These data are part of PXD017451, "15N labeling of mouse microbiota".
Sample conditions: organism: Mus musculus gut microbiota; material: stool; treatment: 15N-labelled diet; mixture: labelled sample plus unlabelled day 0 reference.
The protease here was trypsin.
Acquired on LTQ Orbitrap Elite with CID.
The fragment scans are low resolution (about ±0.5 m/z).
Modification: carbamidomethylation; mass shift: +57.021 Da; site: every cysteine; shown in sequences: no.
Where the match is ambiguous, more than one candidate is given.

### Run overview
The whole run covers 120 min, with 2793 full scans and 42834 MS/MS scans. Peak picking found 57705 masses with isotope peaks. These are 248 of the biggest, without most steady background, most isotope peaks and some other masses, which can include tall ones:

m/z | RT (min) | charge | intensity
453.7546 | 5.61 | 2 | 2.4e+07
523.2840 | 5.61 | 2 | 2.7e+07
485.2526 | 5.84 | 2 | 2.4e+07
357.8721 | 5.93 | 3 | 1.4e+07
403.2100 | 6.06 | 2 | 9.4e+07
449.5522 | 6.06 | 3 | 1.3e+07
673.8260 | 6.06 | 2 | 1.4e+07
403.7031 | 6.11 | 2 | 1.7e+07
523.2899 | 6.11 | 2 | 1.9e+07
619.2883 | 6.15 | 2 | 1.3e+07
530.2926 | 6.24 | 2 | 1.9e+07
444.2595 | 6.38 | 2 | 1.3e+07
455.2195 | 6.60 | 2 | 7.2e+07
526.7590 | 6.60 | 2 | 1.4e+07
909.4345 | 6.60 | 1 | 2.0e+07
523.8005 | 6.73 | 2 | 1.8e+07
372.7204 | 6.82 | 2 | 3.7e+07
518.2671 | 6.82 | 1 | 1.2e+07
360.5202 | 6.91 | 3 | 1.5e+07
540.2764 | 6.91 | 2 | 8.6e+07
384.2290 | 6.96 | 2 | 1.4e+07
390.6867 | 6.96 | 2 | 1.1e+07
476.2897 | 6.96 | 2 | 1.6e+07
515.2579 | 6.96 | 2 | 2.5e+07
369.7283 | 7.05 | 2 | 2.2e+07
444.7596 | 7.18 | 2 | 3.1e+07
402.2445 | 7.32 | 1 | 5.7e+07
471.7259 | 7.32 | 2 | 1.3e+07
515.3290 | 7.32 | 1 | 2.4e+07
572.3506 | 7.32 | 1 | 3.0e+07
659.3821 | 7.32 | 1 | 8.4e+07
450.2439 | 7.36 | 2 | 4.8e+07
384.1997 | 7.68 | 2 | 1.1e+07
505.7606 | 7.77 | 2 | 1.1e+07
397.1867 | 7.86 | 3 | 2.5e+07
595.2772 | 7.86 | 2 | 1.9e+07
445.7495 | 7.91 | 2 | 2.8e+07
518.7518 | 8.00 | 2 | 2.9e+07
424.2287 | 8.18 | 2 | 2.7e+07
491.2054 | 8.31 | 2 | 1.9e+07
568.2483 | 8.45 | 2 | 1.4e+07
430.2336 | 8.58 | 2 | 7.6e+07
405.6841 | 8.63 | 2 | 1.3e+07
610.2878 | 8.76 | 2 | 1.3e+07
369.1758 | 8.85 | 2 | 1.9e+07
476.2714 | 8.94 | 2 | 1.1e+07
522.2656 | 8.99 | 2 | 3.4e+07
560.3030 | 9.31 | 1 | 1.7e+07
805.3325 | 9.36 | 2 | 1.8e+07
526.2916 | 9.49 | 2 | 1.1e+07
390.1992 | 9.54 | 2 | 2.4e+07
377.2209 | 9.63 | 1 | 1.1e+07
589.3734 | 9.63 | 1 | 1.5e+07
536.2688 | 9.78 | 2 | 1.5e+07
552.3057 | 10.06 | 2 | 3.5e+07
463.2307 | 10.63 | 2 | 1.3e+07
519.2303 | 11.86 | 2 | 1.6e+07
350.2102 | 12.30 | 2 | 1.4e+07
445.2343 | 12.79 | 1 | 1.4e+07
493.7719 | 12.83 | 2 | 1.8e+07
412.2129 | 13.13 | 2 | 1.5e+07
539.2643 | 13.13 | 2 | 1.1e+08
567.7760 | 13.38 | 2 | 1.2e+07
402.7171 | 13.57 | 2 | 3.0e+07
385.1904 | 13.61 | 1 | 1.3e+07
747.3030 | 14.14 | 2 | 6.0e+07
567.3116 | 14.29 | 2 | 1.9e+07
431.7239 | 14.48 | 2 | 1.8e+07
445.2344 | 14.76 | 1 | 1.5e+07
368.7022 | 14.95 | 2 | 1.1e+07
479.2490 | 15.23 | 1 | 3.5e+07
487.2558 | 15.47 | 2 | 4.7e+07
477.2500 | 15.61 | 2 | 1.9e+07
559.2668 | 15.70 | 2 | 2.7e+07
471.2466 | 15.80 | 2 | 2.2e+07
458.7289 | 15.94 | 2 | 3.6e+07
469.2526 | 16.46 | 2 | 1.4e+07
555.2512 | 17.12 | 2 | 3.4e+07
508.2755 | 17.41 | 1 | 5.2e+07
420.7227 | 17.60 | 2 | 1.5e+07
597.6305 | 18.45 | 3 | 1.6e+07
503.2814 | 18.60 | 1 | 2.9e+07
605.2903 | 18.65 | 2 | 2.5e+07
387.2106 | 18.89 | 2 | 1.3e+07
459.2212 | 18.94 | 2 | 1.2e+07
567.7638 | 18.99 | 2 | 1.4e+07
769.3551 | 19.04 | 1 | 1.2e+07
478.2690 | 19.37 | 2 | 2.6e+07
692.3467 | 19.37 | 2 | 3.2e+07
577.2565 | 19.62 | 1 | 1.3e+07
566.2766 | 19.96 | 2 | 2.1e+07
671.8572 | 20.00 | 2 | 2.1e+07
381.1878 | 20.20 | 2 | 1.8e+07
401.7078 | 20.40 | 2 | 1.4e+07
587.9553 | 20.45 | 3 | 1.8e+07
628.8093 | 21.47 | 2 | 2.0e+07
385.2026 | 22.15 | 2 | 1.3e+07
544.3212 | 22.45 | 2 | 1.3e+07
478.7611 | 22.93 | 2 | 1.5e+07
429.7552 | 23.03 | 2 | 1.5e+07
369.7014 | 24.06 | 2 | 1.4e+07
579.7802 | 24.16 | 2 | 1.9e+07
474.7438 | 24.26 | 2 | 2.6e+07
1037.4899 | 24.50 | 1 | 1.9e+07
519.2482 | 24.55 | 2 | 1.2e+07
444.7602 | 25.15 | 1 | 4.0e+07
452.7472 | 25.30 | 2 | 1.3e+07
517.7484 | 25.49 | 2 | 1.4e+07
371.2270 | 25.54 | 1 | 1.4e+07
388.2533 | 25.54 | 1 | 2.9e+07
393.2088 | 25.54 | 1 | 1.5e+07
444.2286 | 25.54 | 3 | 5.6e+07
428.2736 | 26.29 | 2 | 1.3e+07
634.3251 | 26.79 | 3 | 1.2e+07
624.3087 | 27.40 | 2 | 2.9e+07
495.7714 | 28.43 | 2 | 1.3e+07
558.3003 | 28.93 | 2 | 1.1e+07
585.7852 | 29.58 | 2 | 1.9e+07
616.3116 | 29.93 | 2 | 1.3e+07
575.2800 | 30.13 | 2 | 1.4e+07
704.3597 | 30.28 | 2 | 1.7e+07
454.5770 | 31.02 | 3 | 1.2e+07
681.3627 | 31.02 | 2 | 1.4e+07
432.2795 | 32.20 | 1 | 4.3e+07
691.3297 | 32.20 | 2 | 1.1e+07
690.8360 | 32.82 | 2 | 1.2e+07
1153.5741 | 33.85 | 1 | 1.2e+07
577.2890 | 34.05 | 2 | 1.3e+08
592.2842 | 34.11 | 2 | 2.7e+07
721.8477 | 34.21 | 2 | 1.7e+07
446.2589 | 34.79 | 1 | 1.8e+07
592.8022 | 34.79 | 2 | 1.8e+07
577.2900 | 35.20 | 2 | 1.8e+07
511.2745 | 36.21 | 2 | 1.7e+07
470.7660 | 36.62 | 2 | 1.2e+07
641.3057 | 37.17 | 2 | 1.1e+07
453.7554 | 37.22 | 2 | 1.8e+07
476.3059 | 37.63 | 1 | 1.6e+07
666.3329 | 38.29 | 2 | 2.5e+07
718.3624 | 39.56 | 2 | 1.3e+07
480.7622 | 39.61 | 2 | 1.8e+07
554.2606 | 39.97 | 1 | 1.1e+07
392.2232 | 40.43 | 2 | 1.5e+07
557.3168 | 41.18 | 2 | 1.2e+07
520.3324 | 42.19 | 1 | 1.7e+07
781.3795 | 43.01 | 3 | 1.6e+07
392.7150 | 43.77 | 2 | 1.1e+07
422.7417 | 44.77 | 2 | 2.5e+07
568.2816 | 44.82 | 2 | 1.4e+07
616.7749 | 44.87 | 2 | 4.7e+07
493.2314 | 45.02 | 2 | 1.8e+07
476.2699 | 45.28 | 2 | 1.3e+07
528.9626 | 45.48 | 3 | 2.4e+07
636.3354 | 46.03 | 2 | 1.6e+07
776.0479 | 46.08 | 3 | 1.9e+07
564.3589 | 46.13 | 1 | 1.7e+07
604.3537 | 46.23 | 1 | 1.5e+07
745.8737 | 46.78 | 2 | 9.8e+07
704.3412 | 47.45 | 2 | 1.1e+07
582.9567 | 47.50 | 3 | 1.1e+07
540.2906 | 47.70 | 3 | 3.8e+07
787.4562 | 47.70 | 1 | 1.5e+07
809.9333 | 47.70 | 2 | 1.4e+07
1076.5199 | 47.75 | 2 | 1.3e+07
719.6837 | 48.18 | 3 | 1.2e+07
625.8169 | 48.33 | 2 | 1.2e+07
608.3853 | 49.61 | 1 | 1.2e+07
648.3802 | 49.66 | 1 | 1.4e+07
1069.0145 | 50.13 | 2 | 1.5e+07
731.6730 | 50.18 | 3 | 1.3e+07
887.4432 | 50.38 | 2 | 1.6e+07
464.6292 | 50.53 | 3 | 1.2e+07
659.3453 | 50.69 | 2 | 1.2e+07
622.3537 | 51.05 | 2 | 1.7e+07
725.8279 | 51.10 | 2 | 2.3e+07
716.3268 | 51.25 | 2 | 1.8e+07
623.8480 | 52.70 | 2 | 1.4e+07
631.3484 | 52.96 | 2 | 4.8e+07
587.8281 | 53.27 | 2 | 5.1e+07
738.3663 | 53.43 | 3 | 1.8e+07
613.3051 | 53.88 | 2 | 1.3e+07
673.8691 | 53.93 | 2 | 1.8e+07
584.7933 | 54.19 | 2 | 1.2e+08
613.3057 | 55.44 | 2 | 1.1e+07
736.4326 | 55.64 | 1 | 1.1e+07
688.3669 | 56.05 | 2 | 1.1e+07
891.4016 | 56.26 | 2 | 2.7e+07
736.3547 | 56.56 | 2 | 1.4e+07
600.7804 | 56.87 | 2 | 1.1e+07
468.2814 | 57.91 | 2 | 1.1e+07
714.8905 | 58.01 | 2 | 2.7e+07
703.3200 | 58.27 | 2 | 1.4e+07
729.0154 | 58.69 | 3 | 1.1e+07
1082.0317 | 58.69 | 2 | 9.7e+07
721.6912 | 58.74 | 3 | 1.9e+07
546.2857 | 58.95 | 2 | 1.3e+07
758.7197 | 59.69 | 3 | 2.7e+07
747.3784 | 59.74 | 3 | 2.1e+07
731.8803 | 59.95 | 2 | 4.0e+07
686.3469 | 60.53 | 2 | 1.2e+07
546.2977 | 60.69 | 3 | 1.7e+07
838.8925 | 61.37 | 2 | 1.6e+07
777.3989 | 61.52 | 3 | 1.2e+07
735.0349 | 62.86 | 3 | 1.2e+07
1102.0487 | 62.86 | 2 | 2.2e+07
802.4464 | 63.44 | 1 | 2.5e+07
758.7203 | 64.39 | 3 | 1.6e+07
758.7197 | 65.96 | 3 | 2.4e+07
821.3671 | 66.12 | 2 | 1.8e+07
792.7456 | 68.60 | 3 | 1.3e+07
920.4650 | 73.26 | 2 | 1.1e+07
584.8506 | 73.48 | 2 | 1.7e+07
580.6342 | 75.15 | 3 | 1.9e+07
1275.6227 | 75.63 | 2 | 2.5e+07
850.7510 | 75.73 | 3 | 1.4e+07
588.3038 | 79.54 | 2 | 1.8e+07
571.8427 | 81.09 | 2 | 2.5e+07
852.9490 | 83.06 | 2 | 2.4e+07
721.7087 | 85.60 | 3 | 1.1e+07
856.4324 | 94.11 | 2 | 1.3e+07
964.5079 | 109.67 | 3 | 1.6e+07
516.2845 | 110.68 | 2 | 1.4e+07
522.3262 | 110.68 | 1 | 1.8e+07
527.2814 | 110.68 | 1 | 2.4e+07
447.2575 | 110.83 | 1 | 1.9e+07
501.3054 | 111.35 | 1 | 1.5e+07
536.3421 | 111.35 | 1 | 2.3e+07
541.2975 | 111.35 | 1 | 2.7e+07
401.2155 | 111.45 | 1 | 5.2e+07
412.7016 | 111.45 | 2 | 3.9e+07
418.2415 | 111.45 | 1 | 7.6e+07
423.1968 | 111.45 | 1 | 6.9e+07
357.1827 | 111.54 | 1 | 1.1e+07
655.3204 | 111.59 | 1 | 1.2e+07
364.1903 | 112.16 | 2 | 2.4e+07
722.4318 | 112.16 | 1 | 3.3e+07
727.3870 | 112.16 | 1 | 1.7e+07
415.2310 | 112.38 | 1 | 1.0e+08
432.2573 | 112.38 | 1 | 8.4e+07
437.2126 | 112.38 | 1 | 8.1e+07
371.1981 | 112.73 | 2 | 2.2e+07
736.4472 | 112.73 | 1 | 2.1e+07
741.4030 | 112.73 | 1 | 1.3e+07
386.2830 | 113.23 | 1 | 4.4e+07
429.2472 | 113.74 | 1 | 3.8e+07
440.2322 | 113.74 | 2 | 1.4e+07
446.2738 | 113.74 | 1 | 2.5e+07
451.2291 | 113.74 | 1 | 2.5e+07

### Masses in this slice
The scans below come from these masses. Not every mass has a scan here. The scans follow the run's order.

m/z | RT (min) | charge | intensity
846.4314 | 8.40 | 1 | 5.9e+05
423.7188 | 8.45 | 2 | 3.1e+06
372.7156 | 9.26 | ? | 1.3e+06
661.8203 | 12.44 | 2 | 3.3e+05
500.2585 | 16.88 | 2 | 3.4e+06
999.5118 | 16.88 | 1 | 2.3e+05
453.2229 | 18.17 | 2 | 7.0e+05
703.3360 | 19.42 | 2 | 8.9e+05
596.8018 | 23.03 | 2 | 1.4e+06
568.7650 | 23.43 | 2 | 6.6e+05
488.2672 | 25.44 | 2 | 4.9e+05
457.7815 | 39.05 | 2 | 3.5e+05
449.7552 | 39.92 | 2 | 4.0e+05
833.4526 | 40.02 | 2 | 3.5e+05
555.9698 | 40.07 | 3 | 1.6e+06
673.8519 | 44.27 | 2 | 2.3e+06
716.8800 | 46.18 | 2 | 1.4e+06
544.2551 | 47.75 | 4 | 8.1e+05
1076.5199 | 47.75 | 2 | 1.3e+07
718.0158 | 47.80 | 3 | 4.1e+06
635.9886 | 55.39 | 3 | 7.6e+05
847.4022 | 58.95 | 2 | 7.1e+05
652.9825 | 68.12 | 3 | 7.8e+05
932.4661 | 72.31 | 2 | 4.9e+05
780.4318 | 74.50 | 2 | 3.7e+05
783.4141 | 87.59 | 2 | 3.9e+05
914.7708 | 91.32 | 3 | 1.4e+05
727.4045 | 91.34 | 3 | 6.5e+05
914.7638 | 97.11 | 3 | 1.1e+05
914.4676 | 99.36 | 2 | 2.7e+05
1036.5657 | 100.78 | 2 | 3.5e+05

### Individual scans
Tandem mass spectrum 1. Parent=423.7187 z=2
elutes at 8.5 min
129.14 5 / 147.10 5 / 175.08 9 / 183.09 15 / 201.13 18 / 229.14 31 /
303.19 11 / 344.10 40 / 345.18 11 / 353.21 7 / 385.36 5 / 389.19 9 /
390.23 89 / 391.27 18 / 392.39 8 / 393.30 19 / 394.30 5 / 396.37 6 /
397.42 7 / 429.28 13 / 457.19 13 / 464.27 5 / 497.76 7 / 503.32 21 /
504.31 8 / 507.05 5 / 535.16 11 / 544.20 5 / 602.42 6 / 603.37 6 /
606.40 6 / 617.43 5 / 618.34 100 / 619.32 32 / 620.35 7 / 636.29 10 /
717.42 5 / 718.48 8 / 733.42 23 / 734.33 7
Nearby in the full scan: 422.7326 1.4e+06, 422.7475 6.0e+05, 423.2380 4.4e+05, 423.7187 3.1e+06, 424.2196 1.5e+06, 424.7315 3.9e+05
Rank 1: LDDISQR 99%
Fragment annotation:
- 175.08: y1
- 303.19: y2
- 390.23: y3
- 503.32: y4
- 618.34: y5
- 733.42: y6
- 229.14: b2
- 344.10: b3
- 457.19: b4
- 544.20: b5
- 201.13: a2
- 429.28: a4
- 391.27: y3 13C
- 504.31: y4 13C
- 619.32: y5 13C
- 734.33: y6 13C

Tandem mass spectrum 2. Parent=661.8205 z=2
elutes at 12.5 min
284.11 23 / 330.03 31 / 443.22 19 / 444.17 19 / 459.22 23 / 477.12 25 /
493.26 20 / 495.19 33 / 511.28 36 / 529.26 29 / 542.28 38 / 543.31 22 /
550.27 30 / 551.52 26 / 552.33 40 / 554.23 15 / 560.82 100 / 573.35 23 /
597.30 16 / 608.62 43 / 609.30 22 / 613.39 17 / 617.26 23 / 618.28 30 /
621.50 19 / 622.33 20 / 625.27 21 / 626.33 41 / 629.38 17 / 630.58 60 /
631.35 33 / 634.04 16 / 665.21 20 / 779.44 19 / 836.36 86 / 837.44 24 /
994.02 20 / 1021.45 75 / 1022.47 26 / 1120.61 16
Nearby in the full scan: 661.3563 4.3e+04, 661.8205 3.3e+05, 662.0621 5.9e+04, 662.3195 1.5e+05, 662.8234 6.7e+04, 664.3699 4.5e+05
Rank 1: TTVGQGNN[Deamidated]GFAQK 90%
Fragment annotation:
- 493.26: y4
- 550.27: y5
- 665.21: y6
- 779.44: y7
- 836.36: y8
- 1021.45: y10
- 511.28: y10²⁺
- 1120.61: y11
- 560.82: y11²⁺
- 284.11: b3-H2O
- 459.22: a5
- 837.44: y8 13C
- 1022.47: y10 13C

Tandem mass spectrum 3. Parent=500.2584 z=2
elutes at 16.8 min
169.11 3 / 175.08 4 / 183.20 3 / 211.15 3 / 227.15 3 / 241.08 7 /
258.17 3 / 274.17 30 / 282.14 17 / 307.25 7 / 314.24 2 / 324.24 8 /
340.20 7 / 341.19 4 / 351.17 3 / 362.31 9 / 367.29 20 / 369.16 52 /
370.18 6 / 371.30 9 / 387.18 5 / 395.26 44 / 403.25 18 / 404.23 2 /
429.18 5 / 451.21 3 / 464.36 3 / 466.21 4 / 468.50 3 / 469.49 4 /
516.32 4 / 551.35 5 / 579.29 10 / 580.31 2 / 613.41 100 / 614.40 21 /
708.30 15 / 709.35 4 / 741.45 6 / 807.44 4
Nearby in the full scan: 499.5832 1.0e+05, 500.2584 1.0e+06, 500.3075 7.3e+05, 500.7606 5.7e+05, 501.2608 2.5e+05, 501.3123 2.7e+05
Rank 1: EEQPLEVR 99%
Fragment annotation:
- 175.08: y1
- 274.17: y2
- 403.25: y3
- 516.32: y4
- 613.41: y5
- 307.25: y5²⁺
- 741.45: y6
- 371.30: y6²⁺
- 387.18: b3
- 362.31: y6-H2O²⁺
- 241.08: b2-H2O
- 369.16: b3-H2O
- 466.21: b4-H2O
- 579.29: b5-H2O
- 708.30: b6-H2O
- 807.44: b7-H2O
- 404.23: y3 13C
- 614.40: y5 13C

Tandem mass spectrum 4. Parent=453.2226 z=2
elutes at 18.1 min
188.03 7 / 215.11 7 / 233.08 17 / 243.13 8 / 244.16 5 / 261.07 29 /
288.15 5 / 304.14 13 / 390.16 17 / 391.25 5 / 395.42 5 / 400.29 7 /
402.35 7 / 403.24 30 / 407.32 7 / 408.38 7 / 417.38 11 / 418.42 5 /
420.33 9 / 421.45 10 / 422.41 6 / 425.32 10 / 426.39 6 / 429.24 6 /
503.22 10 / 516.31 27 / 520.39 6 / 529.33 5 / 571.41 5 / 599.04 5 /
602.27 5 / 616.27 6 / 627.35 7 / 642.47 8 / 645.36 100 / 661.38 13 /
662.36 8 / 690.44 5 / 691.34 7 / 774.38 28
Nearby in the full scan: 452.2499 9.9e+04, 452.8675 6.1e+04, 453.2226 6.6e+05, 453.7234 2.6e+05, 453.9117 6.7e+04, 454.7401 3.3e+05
Rank 1: MEEVLER 35% / MEEILDR 30% / MEELVER 10% / MEEINAAK 10%
More than one sequence is compatible with the scan.
Fragment annotation (best match):
- 304.14: y2
- 417.38: y3
- 516.31: y4
- 645.36: y5
- 774.38: y6
- 261.07: b2
- 390.16: b3
- 602.27: b5
- 400.29: y3-NH3
- 627.35: y5-H2O
- 243.13: b2-H2O
- 233.08: a2
- 391.25: b3 13C

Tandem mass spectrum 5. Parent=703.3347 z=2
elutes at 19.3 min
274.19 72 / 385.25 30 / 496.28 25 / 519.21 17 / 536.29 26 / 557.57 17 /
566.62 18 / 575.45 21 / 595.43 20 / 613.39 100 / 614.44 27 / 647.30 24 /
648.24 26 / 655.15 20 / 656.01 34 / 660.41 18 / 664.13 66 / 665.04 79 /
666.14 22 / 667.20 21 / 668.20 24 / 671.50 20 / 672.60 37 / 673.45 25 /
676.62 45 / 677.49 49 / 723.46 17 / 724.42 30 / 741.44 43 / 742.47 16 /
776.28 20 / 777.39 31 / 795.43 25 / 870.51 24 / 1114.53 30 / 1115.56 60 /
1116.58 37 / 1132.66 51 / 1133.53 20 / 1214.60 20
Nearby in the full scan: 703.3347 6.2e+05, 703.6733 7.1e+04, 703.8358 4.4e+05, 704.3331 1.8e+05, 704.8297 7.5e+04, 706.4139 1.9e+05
Compared with scan 3, the neutral mass is about 406.15 Da heavier. The peaks in common include that scan's y2, y5 and y6.
Rank 1: QQQEEQPLEVR plus a sodium ion in place of a proton (+21.982 Da), site not determined 90%
Fragment annotation:
- 274.19: y2
- 613.39: y5
- 741.44: y6
- 870.51: y7
- 575.45: y9²⁺
- 385.25: b3
- 536.29: b4
- 1132.66: b9
- 595.43: y5-H2O
- 723.46: y6-H2O
- 724.42: y6-NH3
- 519.21: b4-NH3
- 647.30: b5-H2O
- 648.24: b5-NH3
- 776.28: b6-NH3
- 1114.53: b9-H2O
- 1214.60: b10-NH3
- 614.44: y5 13C
- 742.47: y6 13C
- 1133.53: b9 13C

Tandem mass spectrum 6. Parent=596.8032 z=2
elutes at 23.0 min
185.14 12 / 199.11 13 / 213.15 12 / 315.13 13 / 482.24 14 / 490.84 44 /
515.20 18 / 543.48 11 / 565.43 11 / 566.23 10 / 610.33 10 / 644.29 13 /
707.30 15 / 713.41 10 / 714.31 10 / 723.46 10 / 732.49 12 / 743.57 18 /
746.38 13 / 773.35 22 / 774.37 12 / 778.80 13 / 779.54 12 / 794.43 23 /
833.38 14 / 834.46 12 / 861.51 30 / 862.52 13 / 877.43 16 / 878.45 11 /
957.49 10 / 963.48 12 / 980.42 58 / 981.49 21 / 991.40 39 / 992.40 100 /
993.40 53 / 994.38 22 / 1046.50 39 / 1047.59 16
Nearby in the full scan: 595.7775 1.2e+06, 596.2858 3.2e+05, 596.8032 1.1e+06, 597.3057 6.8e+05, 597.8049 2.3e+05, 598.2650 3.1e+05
Rank 1: VLFSREEGQQ 99%
Fragment annotation:
- 746.38: y6
- 833.38: y7
- 980.42: y8
- 490.84: y8²⁺
- 213.15: b2
- 732.49: b6
- 861.51: b7
- 1046.50: b9
- 315.13: y3-NH3
- 185.14: a2
- 862.52: b7 13C
- 981.49: y8 13C
- 1047.59: b9 13C

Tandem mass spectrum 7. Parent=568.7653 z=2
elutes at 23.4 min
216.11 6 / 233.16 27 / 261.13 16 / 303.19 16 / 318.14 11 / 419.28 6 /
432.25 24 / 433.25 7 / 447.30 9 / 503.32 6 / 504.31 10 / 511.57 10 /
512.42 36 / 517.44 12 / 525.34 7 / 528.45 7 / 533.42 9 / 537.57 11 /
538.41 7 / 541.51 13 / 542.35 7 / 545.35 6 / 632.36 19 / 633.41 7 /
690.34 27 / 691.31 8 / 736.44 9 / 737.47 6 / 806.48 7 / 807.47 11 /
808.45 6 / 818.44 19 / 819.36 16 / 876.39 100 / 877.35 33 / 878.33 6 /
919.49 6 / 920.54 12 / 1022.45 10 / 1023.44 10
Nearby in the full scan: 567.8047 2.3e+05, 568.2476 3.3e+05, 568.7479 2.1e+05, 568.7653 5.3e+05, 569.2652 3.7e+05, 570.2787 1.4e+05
Rank 1: LFGEEEEQR 99%
Fragment annotation:
- 303.19: y2
- 432.25: y3
- 690.34: y5
- 819.36: y6
- 876.39: y7
- 1023.44: y8
- 512.42: y8²⁺
- 261.13: b2
- 318.14: b3
- 447.30: b4
- 503.32: y8-H2O²⁺
- 233.16: a2
- 419.28: a4
- 433.25: y3 13C
- 691.31: y5 13C
- 877.35: y7 13C

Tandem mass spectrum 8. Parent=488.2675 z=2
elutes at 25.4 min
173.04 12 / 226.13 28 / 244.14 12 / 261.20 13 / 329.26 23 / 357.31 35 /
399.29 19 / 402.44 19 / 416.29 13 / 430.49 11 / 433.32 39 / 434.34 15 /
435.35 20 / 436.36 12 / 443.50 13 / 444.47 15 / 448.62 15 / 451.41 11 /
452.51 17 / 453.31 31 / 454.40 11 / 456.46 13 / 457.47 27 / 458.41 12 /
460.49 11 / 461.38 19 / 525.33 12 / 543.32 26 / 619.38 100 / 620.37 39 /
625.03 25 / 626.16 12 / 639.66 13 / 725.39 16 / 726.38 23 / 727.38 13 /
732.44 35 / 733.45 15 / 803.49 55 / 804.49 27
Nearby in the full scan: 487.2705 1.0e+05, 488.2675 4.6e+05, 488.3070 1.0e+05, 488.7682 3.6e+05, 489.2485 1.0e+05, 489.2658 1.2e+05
Rank 1: ATALWTANK 99%
Fragment annotation:
- 261.20: y2
- 433.32: y4
- 619.38: y5
- 732.44: y6
- 803.49: y7
- 402.44: y7²⁺
- 173.04: b2
- 244.14: b3
- 357.31: b4
- 543.32: b5
- 416.29: y4-NH3
- 226.13: b3-H2O
- 525.33: b5-H2O
- 329.26: a4
- 434.34: y4 13C
- 620.37: y5 13C
- 733.45: y6 13C
- 804.49: y7 13C

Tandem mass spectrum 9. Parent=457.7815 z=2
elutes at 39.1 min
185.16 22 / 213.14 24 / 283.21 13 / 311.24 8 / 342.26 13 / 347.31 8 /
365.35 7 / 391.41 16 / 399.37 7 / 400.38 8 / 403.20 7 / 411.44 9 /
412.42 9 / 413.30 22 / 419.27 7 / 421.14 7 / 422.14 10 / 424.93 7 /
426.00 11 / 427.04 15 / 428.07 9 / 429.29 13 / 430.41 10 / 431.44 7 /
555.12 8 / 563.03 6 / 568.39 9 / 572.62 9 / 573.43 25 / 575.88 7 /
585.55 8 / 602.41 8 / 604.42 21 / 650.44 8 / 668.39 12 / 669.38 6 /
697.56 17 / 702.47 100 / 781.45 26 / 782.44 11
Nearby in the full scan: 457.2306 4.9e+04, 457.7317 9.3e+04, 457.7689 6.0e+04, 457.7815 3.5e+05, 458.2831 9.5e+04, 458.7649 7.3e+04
Rank 1: LVEIIEKA 98%
Fragment annotation:
- 347.31: y3
- 573.43: y5
- 702.47: y6
- 213.14: b2
- 342.26: b3
- 568.39: b5
- 697.56: b6
- 413.30: b7²⁺
- 185.16: a2

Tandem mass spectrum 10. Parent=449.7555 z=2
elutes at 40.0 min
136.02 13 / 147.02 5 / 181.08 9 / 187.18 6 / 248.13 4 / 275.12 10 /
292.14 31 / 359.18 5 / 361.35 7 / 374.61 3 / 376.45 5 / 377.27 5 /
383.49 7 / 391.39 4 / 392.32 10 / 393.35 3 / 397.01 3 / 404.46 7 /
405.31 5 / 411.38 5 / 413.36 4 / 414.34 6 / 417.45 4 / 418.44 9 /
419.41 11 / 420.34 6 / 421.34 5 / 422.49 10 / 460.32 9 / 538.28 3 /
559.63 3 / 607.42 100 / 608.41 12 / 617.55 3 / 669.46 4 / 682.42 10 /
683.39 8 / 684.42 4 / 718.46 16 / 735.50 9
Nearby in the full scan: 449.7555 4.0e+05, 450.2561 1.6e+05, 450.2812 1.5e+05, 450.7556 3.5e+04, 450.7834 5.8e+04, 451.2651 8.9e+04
Rank 1: YQFVITK 99%
Fragment annotation:
- 147.02: y1
- 248.13: y2
- 361.35: y3
- 460.32: y4
- 607.42: y5
- 735.50: y6
- 292.14: b2
- 538.28: b4
- 718.46: y6-NH3
- 275.12: b2-NH3
- 411.38: a3
- 608.41: y5 13C

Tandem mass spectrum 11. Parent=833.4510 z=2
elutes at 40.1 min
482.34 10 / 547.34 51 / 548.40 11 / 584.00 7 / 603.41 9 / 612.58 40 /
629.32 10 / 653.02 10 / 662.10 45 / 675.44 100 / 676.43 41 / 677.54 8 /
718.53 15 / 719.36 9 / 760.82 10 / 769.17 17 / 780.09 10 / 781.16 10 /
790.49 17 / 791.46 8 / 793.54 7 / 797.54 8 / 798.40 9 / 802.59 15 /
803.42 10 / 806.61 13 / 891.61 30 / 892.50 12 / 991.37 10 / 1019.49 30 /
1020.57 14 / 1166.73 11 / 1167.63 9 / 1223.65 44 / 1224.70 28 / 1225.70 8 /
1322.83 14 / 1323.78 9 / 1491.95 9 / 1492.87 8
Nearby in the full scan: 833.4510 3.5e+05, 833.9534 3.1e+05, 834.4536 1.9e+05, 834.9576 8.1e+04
Rank 1: ETIVGFQTDKPFKR 99%
Fragment annotation:
- 547.34: y4
- 675.44: y5
- 790.49: y6
- 891.61: y7
- 1019.49: y8
- 1166.73: y9
- 584.00: y9²⁺
- 1223.65: y10
- 612.58: y10²⁺
- 1322.83: y11
- 662.10: y11²⁺
- 718.53: y12²⁺
- 769.17: y13²⁺
- 991.37: b9
- 1491.95: b13
- 653.02: y11-H2O²⁺
- 482.34: b5-H2O
- 629.32: b6-H2O
- 548.40: y4 13C
- 676.43: y5 13C
- 791.46: y6 13C
- 892.50: y7 13C
- 1020.57: y8 13C
- 1167.63: y9 13C
- 1224.70: y10 13C
- 1323.78: y11 13C
- 1492.87: b13 13C

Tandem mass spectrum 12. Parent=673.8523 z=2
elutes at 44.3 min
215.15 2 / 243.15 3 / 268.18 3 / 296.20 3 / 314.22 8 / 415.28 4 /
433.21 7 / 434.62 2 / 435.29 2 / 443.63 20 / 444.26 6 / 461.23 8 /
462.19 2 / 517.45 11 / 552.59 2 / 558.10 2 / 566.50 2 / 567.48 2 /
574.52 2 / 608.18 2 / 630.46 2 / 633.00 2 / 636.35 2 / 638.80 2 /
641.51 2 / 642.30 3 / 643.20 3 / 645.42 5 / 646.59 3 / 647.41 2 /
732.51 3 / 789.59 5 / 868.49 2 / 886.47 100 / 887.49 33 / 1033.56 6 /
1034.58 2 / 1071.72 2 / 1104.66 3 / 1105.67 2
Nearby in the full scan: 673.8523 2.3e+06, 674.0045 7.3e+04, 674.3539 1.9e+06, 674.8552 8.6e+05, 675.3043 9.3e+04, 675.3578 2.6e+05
Rank 1: ELAFPGSAQAVEK 99%
Fragment annotation:
- 645.42: y6
- 732.51: y7
- 789.59: y8
- 886.47: y9
- 443.63: y9²⁺
- 1033.56: y10
- 517.45: y10²⁺
- 1104.66: y11
- 243.15: b2
- 314.22: b3
- 461.23: b4
- 868.49: y9-H2O
- 296.20: b3-H2O
- 215.15: a2
- 433.21: a4
- 462.19: b4 13C
- 887.49: y9 13C
- 1034.58: y10 13C
- 1105.67: y11 13C

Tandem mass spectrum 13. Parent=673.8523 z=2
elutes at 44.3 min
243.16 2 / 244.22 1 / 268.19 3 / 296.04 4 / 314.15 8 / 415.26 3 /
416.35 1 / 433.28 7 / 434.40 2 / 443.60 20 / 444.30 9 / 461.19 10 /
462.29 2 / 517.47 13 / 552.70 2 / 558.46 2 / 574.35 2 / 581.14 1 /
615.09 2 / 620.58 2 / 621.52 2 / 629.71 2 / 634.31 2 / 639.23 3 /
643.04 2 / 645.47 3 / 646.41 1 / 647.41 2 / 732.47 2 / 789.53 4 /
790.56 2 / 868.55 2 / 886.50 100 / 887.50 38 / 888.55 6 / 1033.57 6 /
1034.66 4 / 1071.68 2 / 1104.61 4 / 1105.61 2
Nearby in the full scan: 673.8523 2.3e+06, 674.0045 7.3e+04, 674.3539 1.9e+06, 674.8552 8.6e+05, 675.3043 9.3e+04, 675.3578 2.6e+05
Same precursor as scan 12 and at about the same time. Recurring here: that scan's b4, y6, y8, y9, y9²⁺, y10, y10²⁺ and y11.
Rank 1: ELAFPGSAQAVEK 99%
Fragment annotation:
- 574.35: y5
- 645.47: y6
- 789.53: y8
- 886.50: y9
- 443.60: y9²⁺
- 1033.57: y10
- 517.47: y10²⁺
- 1104.61: y11
- 243.16: b2
- 314.15: b3
- 461.19: b4
- 433.28: a4
- 462.29: b4 13C
- 646.41: y6 13C
- 790.56: y8 13C
- 887.50: y9 13C
- 1034.66: y10 13C
- 1105.61: y11 13C

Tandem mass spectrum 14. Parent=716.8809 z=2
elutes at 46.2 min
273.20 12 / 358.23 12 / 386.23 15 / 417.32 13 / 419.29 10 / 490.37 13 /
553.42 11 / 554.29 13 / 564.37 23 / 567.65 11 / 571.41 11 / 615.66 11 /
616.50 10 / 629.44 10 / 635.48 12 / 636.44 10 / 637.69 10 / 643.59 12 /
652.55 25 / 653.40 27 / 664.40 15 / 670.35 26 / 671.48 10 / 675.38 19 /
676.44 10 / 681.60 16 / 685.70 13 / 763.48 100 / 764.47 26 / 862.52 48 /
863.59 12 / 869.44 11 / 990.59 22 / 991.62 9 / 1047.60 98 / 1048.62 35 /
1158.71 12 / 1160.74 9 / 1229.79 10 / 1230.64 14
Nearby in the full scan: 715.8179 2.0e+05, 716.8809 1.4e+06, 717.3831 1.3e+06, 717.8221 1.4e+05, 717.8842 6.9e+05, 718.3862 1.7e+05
Rank 1: ASNIGQVAQFAAAGK 99%
Fragment annotation:
- 417.32: y5
- 564.37: y6
- 763.48: y8
- 862.52: y9
- 990.59: y10
- 1047.60: y11
- 1160.74: y12
- 681.60: y14²⁺
- 273.20: b3
- 386.23: b4
- 571.41: b6
- 670.35: b7
- 869.44: b9
- 1158.71: b12
- 1229.79: b13
- 675.38: y7-NH3
- 553.42: b6-H2O
- 554.29: b6-NH3
- 653.40: b7-NH3
- 358.23: a4
- 671.48: b7 13C
- 676.44: y7-NH3 13C
- 764.47: y8 13C
- 863.59: y9 13C
- 991.62: y10 13C
- 1048.62: y11 13C

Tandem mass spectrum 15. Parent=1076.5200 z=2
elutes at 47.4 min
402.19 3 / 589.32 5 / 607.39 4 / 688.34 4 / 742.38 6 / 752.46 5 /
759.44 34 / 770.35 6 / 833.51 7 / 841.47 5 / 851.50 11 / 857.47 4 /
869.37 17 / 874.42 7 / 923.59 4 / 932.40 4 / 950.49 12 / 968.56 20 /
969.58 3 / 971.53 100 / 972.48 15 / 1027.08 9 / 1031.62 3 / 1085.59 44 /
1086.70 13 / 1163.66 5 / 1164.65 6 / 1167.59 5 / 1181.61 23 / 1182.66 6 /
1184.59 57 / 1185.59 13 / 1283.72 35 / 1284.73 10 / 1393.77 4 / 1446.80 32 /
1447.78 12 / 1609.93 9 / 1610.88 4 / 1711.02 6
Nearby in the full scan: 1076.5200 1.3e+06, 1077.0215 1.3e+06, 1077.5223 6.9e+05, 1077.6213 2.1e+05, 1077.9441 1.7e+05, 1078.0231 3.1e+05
Rank 1: VPSGTTYYVVNPDNNENLR 99%
Fragment annotation:
- 402.19: y3
- 759.44: y6
- 874.42: y7
- 971.53: y8
- 1085.59: y9
- 1184.59: y10
- 1283.72: y11
- 1446.80: y12
- 1609.93: y13
- 1711.02: y14
- 1027.08: y18²⁺
- 869.37: b8
- 968.56: b9
- 1181.61: b11
- 1393.77: b13
- 742.38: y6-NH3
- 857.47: y7-NH3
- 1167.59: y10-NH3
- 688.34: b7-H2O
- 851.50: b8-H2O
- 950.49: b9-H2O
- 1163.66: b11-H2O
- 1164.65: b11-NH3
- 841.47: a8
- 972.48: y8 13C
- 1086.70: y9 13C
- 1182.66: b11 13C
- 1185.59: y10 13C
- 1284.73: y11 13C
- 1447.78: y12 13C
- 1610.88: y13 13C

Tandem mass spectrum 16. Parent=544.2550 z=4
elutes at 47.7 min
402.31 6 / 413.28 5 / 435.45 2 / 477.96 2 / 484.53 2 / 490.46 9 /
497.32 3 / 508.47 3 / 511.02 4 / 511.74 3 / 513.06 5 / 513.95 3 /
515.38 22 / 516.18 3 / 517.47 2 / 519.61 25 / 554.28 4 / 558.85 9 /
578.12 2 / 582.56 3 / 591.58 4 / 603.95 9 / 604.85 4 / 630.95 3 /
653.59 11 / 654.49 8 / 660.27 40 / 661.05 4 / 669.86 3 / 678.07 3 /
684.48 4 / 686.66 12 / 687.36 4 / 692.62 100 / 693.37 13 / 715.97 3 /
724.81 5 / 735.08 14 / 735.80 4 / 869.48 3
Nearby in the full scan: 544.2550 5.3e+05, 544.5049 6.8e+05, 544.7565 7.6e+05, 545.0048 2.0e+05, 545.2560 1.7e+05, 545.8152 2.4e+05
Rank 1: VPSGTTYYVVNPDNNENLR with a sodium ion in place of a proton (+21.982 Da); the site is not settled 40%
Fragment annotation:
- 402.31: y3
- 554.28: y9²⁺
- 603.95: y10²⁺
- 653.59: y11²⁺
- 735.08: y12²⁺
- 869.48: b8
- 515.38: a6

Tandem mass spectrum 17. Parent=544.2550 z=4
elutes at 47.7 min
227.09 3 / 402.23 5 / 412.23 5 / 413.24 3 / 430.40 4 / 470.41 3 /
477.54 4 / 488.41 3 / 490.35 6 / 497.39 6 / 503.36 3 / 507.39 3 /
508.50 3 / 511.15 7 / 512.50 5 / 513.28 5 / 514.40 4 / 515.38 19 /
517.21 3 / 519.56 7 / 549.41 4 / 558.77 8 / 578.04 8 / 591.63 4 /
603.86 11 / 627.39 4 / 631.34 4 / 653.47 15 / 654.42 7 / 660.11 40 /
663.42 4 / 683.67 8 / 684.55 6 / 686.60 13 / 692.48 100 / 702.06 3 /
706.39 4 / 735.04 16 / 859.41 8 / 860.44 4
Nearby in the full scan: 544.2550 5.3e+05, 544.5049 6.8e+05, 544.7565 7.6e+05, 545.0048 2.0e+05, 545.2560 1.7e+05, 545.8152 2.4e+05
Rank 1: VPSGTTYYVVNPDNNENLR with a sodium ion in place of a proton (+21.982 Da); the site is not settled 40%
Fragment annotation:
- 402.23: y3
- 603.86: y10²⁺
- 653.47: y11²⁺
- 735.04: y12²⁺
- 706.39: b7
- 513.28: y4-H2O
- 627.39: y5-H2O
- 515.38: a6

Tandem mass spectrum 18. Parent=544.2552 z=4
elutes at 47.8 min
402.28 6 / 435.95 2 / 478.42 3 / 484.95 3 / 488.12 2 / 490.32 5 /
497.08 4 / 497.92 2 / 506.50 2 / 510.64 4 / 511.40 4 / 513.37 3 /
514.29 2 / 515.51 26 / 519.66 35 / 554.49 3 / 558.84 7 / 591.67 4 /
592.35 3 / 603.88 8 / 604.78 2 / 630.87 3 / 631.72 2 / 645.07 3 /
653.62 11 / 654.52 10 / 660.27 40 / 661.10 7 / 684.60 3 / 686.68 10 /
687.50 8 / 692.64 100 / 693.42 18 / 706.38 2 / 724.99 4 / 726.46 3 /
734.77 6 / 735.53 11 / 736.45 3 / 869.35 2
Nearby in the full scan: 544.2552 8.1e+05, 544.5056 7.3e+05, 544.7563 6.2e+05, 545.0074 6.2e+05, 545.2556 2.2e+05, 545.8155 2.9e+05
Rank 1: VPSGTTYYVVNPDNNENLR with a sodium ion in place of a proton (+21.982 Da) (unlocalised) 40%
Fragment annotation:
- 402.28: y3
- 603.88: y10²⁺
- 653.62: y11²⁺
- 706.38: b7
- 869.35: b8

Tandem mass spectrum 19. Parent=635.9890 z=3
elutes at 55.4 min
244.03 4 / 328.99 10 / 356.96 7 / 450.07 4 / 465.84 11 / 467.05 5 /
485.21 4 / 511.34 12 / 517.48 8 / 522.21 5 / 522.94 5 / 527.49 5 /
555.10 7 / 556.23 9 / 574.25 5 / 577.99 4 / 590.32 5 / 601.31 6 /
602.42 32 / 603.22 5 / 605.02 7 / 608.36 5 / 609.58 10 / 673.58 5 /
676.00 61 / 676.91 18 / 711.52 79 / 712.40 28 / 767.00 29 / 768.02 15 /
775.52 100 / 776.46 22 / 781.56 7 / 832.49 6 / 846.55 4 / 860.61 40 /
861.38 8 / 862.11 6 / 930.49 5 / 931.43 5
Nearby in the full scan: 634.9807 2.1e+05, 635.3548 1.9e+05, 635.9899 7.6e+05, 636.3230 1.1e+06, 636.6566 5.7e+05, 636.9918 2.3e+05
Rank 1: GEGLQAFCIPGSVADTRK 99%
Fragment annotation:
- 590.32: y5
- 930.49: y9
- 465.84: y9²⁺
- 522.21: y10²⁺
- 602.42: y11²⁺
- 676.00: y12²⁺
- 711.52: y13²⁺
- 775.52: y14²⁺
- 517.48: y14³⁺
- 860.61: y16²⁺
- 244.03: b3
- 356.96: b4
- 485.21: b5
- 556.23: b6
- 609.58: b12²⁺
- 511.34: y14-H2O³⁺

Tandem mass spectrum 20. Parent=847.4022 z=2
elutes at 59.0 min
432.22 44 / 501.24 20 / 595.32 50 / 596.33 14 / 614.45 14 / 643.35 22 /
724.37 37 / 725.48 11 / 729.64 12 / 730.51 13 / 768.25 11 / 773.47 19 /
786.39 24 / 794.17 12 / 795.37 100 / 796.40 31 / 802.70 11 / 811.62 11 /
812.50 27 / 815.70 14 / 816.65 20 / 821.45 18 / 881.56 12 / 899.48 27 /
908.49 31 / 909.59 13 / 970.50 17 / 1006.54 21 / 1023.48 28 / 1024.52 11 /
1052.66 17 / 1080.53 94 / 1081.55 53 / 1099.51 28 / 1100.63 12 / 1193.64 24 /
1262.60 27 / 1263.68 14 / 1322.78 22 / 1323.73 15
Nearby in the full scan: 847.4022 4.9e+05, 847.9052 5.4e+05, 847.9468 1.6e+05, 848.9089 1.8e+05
Rank 1: IEEELGDIAEYPGMK 99%
Fragment annotation:
- 432.22: y4
- 595.32: y5
- 724.37: y6
- 795.37: y7
- 908.49: y8
- 1023.48: y9
- 1080.53: y10
- 1193.64: y11
- 1322.78: y12
- 501.24: b4
- 614.45: b5
- 786.39: b7
- 899.48: b8
- 970.50: b9
- 1099.51: b10
- 1262.60: b11
- 643.35: a6
- 725.48: y6 13C
- 796.40: y7 13C
- 909.59: y8 13C
- 1024.52: y9 13C
- 1081.55: y10 13C
- 1100.63: b10 13C
- 1263.68: b11 13C
- 1323.73: y12 13C

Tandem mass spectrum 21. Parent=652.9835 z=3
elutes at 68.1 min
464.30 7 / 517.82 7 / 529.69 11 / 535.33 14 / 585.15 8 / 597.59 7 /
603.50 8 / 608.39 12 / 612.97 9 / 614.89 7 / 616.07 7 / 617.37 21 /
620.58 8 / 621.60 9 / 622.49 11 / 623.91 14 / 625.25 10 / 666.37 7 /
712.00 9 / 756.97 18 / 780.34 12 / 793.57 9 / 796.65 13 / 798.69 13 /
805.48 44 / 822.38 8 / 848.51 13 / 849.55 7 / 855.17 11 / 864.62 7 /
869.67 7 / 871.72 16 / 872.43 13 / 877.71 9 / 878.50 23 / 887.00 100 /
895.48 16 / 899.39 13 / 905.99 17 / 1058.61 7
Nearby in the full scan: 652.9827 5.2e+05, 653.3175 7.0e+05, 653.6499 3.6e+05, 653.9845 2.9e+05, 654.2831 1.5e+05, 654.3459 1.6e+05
Rank 1: ALYPHMSVYDNMAFGLK 99%
Fragment annotation:
- 464.30: y4
- 535.33: y5
- 666.37: y6
- 780.34: y7
- 895.48: y8
- 1058.61: y9
- 529.69: y9²⁺
- 756.97: y13²⁺
- 805.48: y14²⁺
- 887.00: y15²⁺
- 899.39: b8
- 712.00: b12²⁺
- 905.99: b16²⁺

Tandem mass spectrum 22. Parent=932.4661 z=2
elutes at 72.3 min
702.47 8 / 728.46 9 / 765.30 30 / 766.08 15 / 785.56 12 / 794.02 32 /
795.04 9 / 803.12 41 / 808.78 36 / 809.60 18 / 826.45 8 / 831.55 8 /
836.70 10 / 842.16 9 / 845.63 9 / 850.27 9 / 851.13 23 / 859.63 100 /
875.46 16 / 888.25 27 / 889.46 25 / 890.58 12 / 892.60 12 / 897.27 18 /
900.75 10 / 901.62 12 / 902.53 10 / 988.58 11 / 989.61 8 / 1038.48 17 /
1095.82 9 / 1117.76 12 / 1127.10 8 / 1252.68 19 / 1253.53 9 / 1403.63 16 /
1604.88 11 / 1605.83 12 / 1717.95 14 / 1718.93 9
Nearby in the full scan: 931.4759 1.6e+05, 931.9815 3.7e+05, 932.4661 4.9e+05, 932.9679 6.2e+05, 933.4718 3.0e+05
Rank 1: ALSNLIDVYHNYSNIQ 90%
Fragment annotation:
- 875.46: y7
- 1038.48: y8
- 1252.68: y10
- 897.27: y15²⁺
- 826.45: b8
- 989.61: b9
- 1403.63: b12
- 702.47: b12²⁺
- 1604.88: b14
- 803.12: b14²⁺
- 1717.95: b15
- 859.63: b15²⁺
- 794.02: b14-H2O²⁺
- 1253.53: y10 13C
- 1605.83: b14 13C
- 1718.93: b15 13C

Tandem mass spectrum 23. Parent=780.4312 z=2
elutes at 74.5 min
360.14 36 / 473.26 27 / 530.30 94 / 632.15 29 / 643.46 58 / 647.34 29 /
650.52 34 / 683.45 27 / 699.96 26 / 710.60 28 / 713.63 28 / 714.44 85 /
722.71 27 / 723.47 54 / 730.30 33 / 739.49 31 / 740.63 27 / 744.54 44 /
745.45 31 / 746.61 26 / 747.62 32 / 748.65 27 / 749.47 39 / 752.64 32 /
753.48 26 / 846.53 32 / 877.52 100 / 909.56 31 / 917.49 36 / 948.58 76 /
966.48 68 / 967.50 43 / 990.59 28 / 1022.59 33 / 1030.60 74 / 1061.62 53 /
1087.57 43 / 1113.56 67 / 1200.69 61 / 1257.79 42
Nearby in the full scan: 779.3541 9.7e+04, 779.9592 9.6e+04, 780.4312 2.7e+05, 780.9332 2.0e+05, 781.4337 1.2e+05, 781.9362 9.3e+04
Rank 1: AQDIALAYALGIGGAR 99%
Fragment annotation:
- 360.14: y4
- 473.26: y5
- 530.30: y6
- 643.46: y7
- 714.44: y8
- 877.52: y9
- 948.58: y10
- 1061.62: y11
- 683.45: b7
- 846.53: b8
- 917.49: b9
- 1030.60: b10
- 1087.57: b11
- 1200.69: b12
- 1257.79: b13

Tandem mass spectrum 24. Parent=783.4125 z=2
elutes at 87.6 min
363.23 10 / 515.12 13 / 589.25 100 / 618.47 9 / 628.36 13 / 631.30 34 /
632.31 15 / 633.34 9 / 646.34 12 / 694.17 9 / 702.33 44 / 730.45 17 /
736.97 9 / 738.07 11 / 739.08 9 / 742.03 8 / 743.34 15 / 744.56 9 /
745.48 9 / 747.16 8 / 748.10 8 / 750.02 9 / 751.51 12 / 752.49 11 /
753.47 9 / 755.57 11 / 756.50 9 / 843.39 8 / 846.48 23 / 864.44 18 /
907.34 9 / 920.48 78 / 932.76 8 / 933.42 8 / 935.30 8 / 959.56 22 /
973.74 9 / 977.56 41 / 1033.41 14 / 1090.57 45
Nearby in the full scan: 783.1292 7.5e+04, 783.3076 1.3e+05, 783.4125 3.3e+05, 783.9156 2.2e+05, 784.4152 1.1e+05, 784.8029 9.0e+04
Rank 1: SFGAIGIFAIPEMGR 90%
Fragment annotation:
- 589.25: y5
- 702.33: y6
- 920.48: y8
- 1033.41: y9
- 1090.57: y10
- 646.34: b7
- 864.44: b9
- 977.56: b10
- 628.36: b7-H2O
- 846.48: b9-H2O
- 959.56: b10-H2O
- 363.23: y3 or b4

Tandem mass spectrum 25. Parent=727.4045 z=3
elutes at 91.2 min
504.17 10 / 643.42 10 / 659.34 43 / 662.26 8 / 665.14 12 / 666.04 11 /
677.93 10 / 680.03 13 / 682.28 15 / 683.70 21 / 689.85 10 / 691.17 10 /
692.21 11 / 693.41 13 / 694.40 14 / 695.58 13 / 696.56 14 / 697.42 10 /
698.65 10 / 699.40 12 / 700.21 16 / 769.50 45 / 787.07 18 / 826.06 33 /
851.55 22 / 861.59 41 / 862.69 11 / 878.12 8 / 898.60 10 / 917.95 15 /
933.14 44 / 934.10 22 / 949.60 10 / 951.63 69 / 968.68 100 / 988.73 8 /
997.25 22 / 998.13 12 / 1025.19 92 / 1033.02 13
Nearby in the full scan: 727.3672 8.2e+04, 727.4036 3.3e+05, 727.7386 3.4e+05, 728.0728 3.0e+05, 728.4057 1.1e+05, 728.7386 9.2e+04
Rank 1: MITLAIPVNKPGRFESFFL 99%
Fragment annotation:
- 769.50: y13²⁺
- 826.06: y14²⁺
- 861.59: y15²⁺
- 917.95: y16²⁺
- 968.68: y17²⁺
- 643.42: b6
- 696.56: b13²⁺
- 878.12: b16²⁺
- 951.63: b17²⁺
- 1025.19: y18²⁺ or b18²⁺

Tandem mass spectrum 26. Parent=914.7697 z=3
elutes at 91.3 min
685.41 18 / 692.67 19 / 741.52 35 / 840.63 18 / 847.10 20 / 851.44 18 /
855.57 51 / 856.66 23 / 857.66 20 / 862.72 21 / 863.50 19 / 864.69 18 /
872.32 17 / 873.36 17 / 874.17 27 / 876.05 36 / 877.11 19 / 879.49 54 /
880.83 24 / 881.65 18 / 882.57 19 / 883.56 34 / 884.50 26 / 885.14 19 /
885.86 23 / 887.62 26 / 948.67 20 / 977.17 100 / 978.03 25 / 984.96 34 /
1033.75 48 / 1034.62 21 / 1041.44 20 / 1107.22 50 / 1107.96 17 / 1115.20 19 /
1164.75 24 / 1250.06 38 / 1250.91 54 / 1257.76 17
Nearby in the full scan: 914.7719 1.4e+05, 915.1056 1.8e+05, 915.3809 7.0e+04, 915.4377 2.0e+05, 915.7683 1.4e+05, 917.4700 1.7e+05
Rank 1: NGAGNDFLGWIDLPVDYDKEEFAR with an M+1 precursor 90%
Fragment annotation:
- 741.52: y12²⁺
- 855.57: y14²⁺
- 948.67: y15²⁺
- 977.17: y16²⁺
- 1033.75: y17²⁺
- 1107.22: y18²⁺
- 1164.75: y19²⁺
- 1250.06: y21²⁺

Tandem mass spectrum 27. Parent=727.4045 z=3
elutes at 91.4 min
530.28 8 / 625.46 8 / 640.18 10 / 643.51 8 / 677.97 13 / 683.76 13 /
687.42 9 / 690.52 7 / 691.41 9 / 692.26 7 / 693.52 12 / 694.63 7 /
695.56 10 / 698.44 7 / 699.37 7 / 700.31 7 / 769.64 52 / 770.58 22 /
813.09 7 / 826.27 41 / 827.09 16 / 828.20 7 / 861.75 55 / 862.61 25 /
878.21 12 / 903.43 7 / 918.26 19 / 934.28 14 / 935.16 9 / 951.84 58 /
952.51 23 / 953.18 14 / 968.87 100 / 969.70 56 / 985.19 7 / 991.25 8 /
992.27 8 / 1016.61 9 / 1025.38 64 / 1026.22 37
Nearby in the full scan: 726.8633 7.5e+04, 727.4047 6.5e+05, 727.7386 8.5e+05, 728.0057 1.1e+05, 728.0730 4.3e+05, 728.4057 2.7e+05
The same precursor as scan 25 and at about the same time. Recurring here: scan 25's b6, b16²⁺, b17²⁺, y13²⁺, y14²⁺, y15²⁺, y16²⁺ and y17²⁺.
Rank 1: MITLAIPVNKPGRFESFFL 99%
Fragment annotation:
- 769.64: y13²⁺
- 826.27: y14²⁺
- 861.75: y15²⁺
- 918.26: y16²⁺
- 968.87: y17²⁺
- 530.28: b5
- 643.51: b6
- 878.21: b16²⁺
- 951.84: b17²⁺
- 625.46: b6-H2O
- 687.42: b13-H2O²⁺
- 683.76: b18³⁺ or y18³⁺
- 1025.38: y18²⁺ or b18²⁺

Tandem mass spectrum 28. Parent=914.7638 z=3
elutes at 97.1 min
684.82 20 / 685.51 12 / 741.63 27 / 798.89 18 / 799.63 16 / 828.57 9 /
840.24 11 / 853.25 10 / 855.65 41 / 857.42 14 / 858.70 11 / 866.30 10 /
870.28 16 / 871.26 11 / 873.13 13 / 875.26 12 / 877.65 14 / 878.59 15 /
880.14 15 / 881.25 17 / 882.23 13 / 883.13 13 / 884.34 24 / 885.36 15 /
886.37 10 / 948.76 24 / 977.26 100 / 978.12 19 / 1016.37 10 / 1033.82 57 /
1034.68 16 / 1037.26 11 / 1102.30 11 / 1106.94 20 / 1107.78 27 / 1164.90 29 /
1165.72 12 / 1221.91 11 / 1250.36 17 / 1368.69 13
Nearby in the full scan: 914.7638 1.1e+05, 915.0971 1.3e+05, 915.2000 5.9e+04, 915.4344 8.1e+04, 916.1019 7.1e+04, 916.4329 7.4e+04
Rank 1: N[Deamidated]GAGNDFLGWIDLPVDYDKEEFAR 45% / NGAGNDFLGWIDLPVDYDKEEFAR with an M+1 precursor 25% / NGAGN[Deamidated]DFLGWIDLPVDYDKEEFAR 20%
A deamidated peptide is hard to tell from a heavier isotope of the unmodified one.
Fragment annotation (best match):
- 1368.69: y11
- 684.82: y11²⁺
- 741.63: y12²⁺
- 798.89: y13²⁺
- 855.65: y14²⁺
- 948.76: y15²⁺
- 977.26: y16²⁺
- 1033.82: y17²⁺
- 1106.94: y18²⁺
- 1164.90: y19²⁺
- 1221.91: y20²⁺
- 1250.36: y21²⁺
- 1016.37: b10-NH3

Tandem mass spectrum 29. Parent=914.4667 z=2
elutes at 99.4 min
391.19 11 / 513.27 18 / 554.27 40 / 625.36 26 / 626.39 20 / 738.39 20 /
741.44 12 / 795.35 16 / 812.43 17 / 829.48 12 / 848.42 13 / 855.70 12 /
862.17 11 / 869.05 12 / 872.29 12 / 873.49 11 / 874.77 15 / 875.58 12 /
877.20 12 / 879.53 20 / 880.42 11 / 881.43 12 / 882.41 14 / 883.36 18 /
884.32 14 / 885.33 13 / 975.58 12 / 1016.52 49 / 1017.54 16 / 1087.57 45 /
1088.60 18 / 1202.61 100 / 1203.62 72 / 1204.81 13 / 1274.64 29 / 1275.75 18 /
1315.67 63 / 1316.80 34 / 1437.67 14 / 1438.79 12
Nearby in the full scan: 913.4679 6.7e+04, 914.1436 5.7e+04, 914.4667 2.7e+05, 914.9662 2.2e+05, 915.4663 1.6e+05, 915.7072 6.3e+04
Rank 1: GINDLLDADYLAYMLK 99%
Fragment annotation:
- 391.19: y3
- 554.27: y4
- 625.36: y5
- 738.39: y6
- 1016.52: y8
- 1087.57: y9
- 1202.61: y10
- 1315.67: y11
- 829.48: y14²⁺
- 513.27: b5
- 626.39: b6
- 741.44: b7
- 812.43: b8
- 1274.64: b12
- 1437.67: b13
- 795.35: b8-NH3
- 1017.54: y8 13C
- 1088.60: y9 13C
- 1275.75: b12 13C
- 1316.80: y11 13C
- 1438.79: b13 13C

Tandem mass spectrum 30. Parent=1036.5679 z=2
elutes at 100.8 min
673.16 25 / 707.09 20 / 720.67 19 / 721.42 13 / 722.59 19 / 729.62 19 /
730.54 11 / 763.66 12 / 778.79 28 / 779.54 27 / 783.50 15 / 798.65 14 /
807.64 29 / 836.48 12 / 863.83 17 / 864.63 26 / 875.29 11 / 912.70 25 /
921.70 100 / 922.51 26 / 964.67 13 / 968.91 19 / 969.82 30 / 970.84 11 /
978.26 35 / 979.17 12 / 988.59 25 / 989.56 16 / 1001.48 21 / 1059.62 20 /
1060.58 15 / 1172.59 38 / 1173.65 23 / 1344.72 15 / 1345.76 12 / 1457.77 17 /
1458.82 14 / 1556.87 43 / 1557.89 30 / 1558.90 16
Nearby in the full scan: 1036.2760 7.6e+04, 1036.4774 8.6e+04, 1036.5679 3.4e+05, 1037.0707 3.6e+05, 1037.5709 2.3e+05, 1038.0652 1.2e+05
Rank 1: LGANHPMGPLALGDLVGLDIV 99%
Fragment annotation:
- 721.42: b7
- 988.59: b10
- 1059.62: b11
- 1172.59: b12
- 1344.72: b14
- 1457.77: b15
- 729.62: b15²⁺
- 1556.87: b16
- 807.64: b17²⁺
- 921.70: b19²⁺
- 978.26: b20²⁺
- 989.56: b10 13C
- 1060.58: b11 13C
- 1173.65: b12 13C
- 1345.76: b14 13C
- 1458.82: b15 13C
- 1557.89: b16 13C

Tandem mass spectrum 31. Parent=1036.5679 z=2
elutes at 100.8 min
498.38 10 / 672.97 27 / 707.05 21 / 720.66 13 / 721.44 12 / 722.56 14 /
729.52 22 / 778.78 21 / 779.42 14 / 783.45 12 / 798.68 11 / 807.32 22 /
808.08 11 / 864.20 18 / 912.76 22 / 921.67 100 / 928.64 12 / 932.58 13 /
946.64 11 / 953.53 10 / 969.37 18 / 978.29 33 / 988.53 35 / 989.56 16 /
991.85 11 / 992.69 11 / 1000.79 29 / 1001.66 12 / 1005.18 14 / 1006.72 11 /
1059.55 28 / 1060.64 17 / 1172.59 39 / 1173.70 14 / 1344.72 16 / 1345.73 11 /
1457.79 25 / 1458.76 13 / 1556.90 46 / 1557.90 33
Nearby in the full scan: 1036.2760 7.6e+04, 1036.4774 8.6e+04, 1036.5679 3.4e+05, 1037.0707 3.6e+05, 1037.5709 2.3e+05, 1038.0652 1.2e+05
The same precursor as scan 30 and at about the same time. The peaks in common include scan 30's b11, b12, b14, b15, b15²⁺, b16, b19²⁺ and b20²⁺.
Rank 1: LGANHPMGPLALGDLVGLDIV 99%
Fragment annotation:
- 988.53: b10
- 1059.55: b11
- 1172.59: b12
- 1344.72: b14
- 672.97: b14²⁺
- 1457.79: b15
- 729.52: b15²⁺
- 1556.90: b16
- 864.20: b18²⁺
- 921.67: b19²⁺
- 978.29: b20²⁺
- 989.56: b10 13C
- 1060.64: b11 13C
- 1173.70: b12 13C
- 1345.73: b14 13C
- 1458.76: b15 13C
- 1557.90: b16 13C

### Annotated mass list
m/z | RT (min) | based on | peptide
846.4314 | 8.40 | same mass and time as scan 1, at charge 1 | LDDISQR
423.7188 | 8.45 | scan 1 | LDDISQR
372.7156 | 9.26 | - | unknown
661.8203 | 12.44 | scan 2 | TTVGQGNN[Deamidated]GFAQK
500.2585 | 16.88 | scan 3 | EEQPLEVR
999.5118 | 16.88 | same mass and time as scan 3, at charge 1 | EEQPLEVR
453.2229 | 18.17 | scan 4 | MEEVLER (only a guess)
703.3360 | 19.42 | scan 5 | QQQEEQPLEVR, carrying a sodium ion in place of a proton (+21.982 Da) at an undetermined site
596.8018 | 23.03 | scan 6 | VLFSREEGQQ
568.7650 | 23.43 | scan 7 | LFGEEEEQR
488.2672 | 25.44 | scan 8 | ATALWTANK
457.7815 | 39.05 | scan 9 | LVEIIEKA
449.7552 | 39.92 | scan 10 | YQFVITK
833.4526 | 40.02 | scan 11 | ETIVGFQTDKPFKR
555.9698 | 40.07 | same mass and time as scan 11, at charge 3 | ETIVGFQTDKPFKR
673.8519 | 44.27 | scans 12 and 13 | ELAFPGSAQAVEK
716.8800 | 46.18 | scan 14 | ASNIGQVAQFAAAGK
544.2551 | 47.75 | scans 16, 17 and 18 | VPSGTTYYVVNPDNNENLR with a sodium ion in place of a proton (+21.982 Da); the site is not settled (only a guess)
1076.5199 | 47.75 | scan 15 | VPSGTTYYVVNPDNNENLR
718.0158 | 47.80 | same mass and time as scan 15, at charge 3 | VPSGTTYYVVNPDNNENLR
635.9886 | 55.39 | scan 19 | GEGLQAFCIPGSVADTRK
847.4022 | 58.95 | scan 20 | IEEELGDIAEYPGMK
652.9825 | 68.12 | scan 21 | ALYPHMSVYDNMAFGLK
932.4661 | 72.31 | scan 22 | ALSNLIDVYHNYSNIQ
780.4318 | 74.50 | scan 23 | AQDIALAYALGIGGAR
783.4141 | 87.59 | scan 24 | SFGAIGIFAIPEMGR
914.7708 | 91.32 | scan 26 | NGAGNDFLGWIDLPVDYDKEEFAR with an M+1 precursor
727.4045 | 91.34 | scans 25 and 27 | MITLAIPVNKPGRFESFFL
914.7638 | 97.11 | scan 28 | N[Deamidated]GAGNDFLGWIDLPVDYDKEEFAR (uncertain)
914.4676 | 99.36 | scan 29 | GINDLLDADYLAYMLK
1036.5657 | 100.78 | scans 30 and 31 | LGANHPMGPLALGDLVGLDIV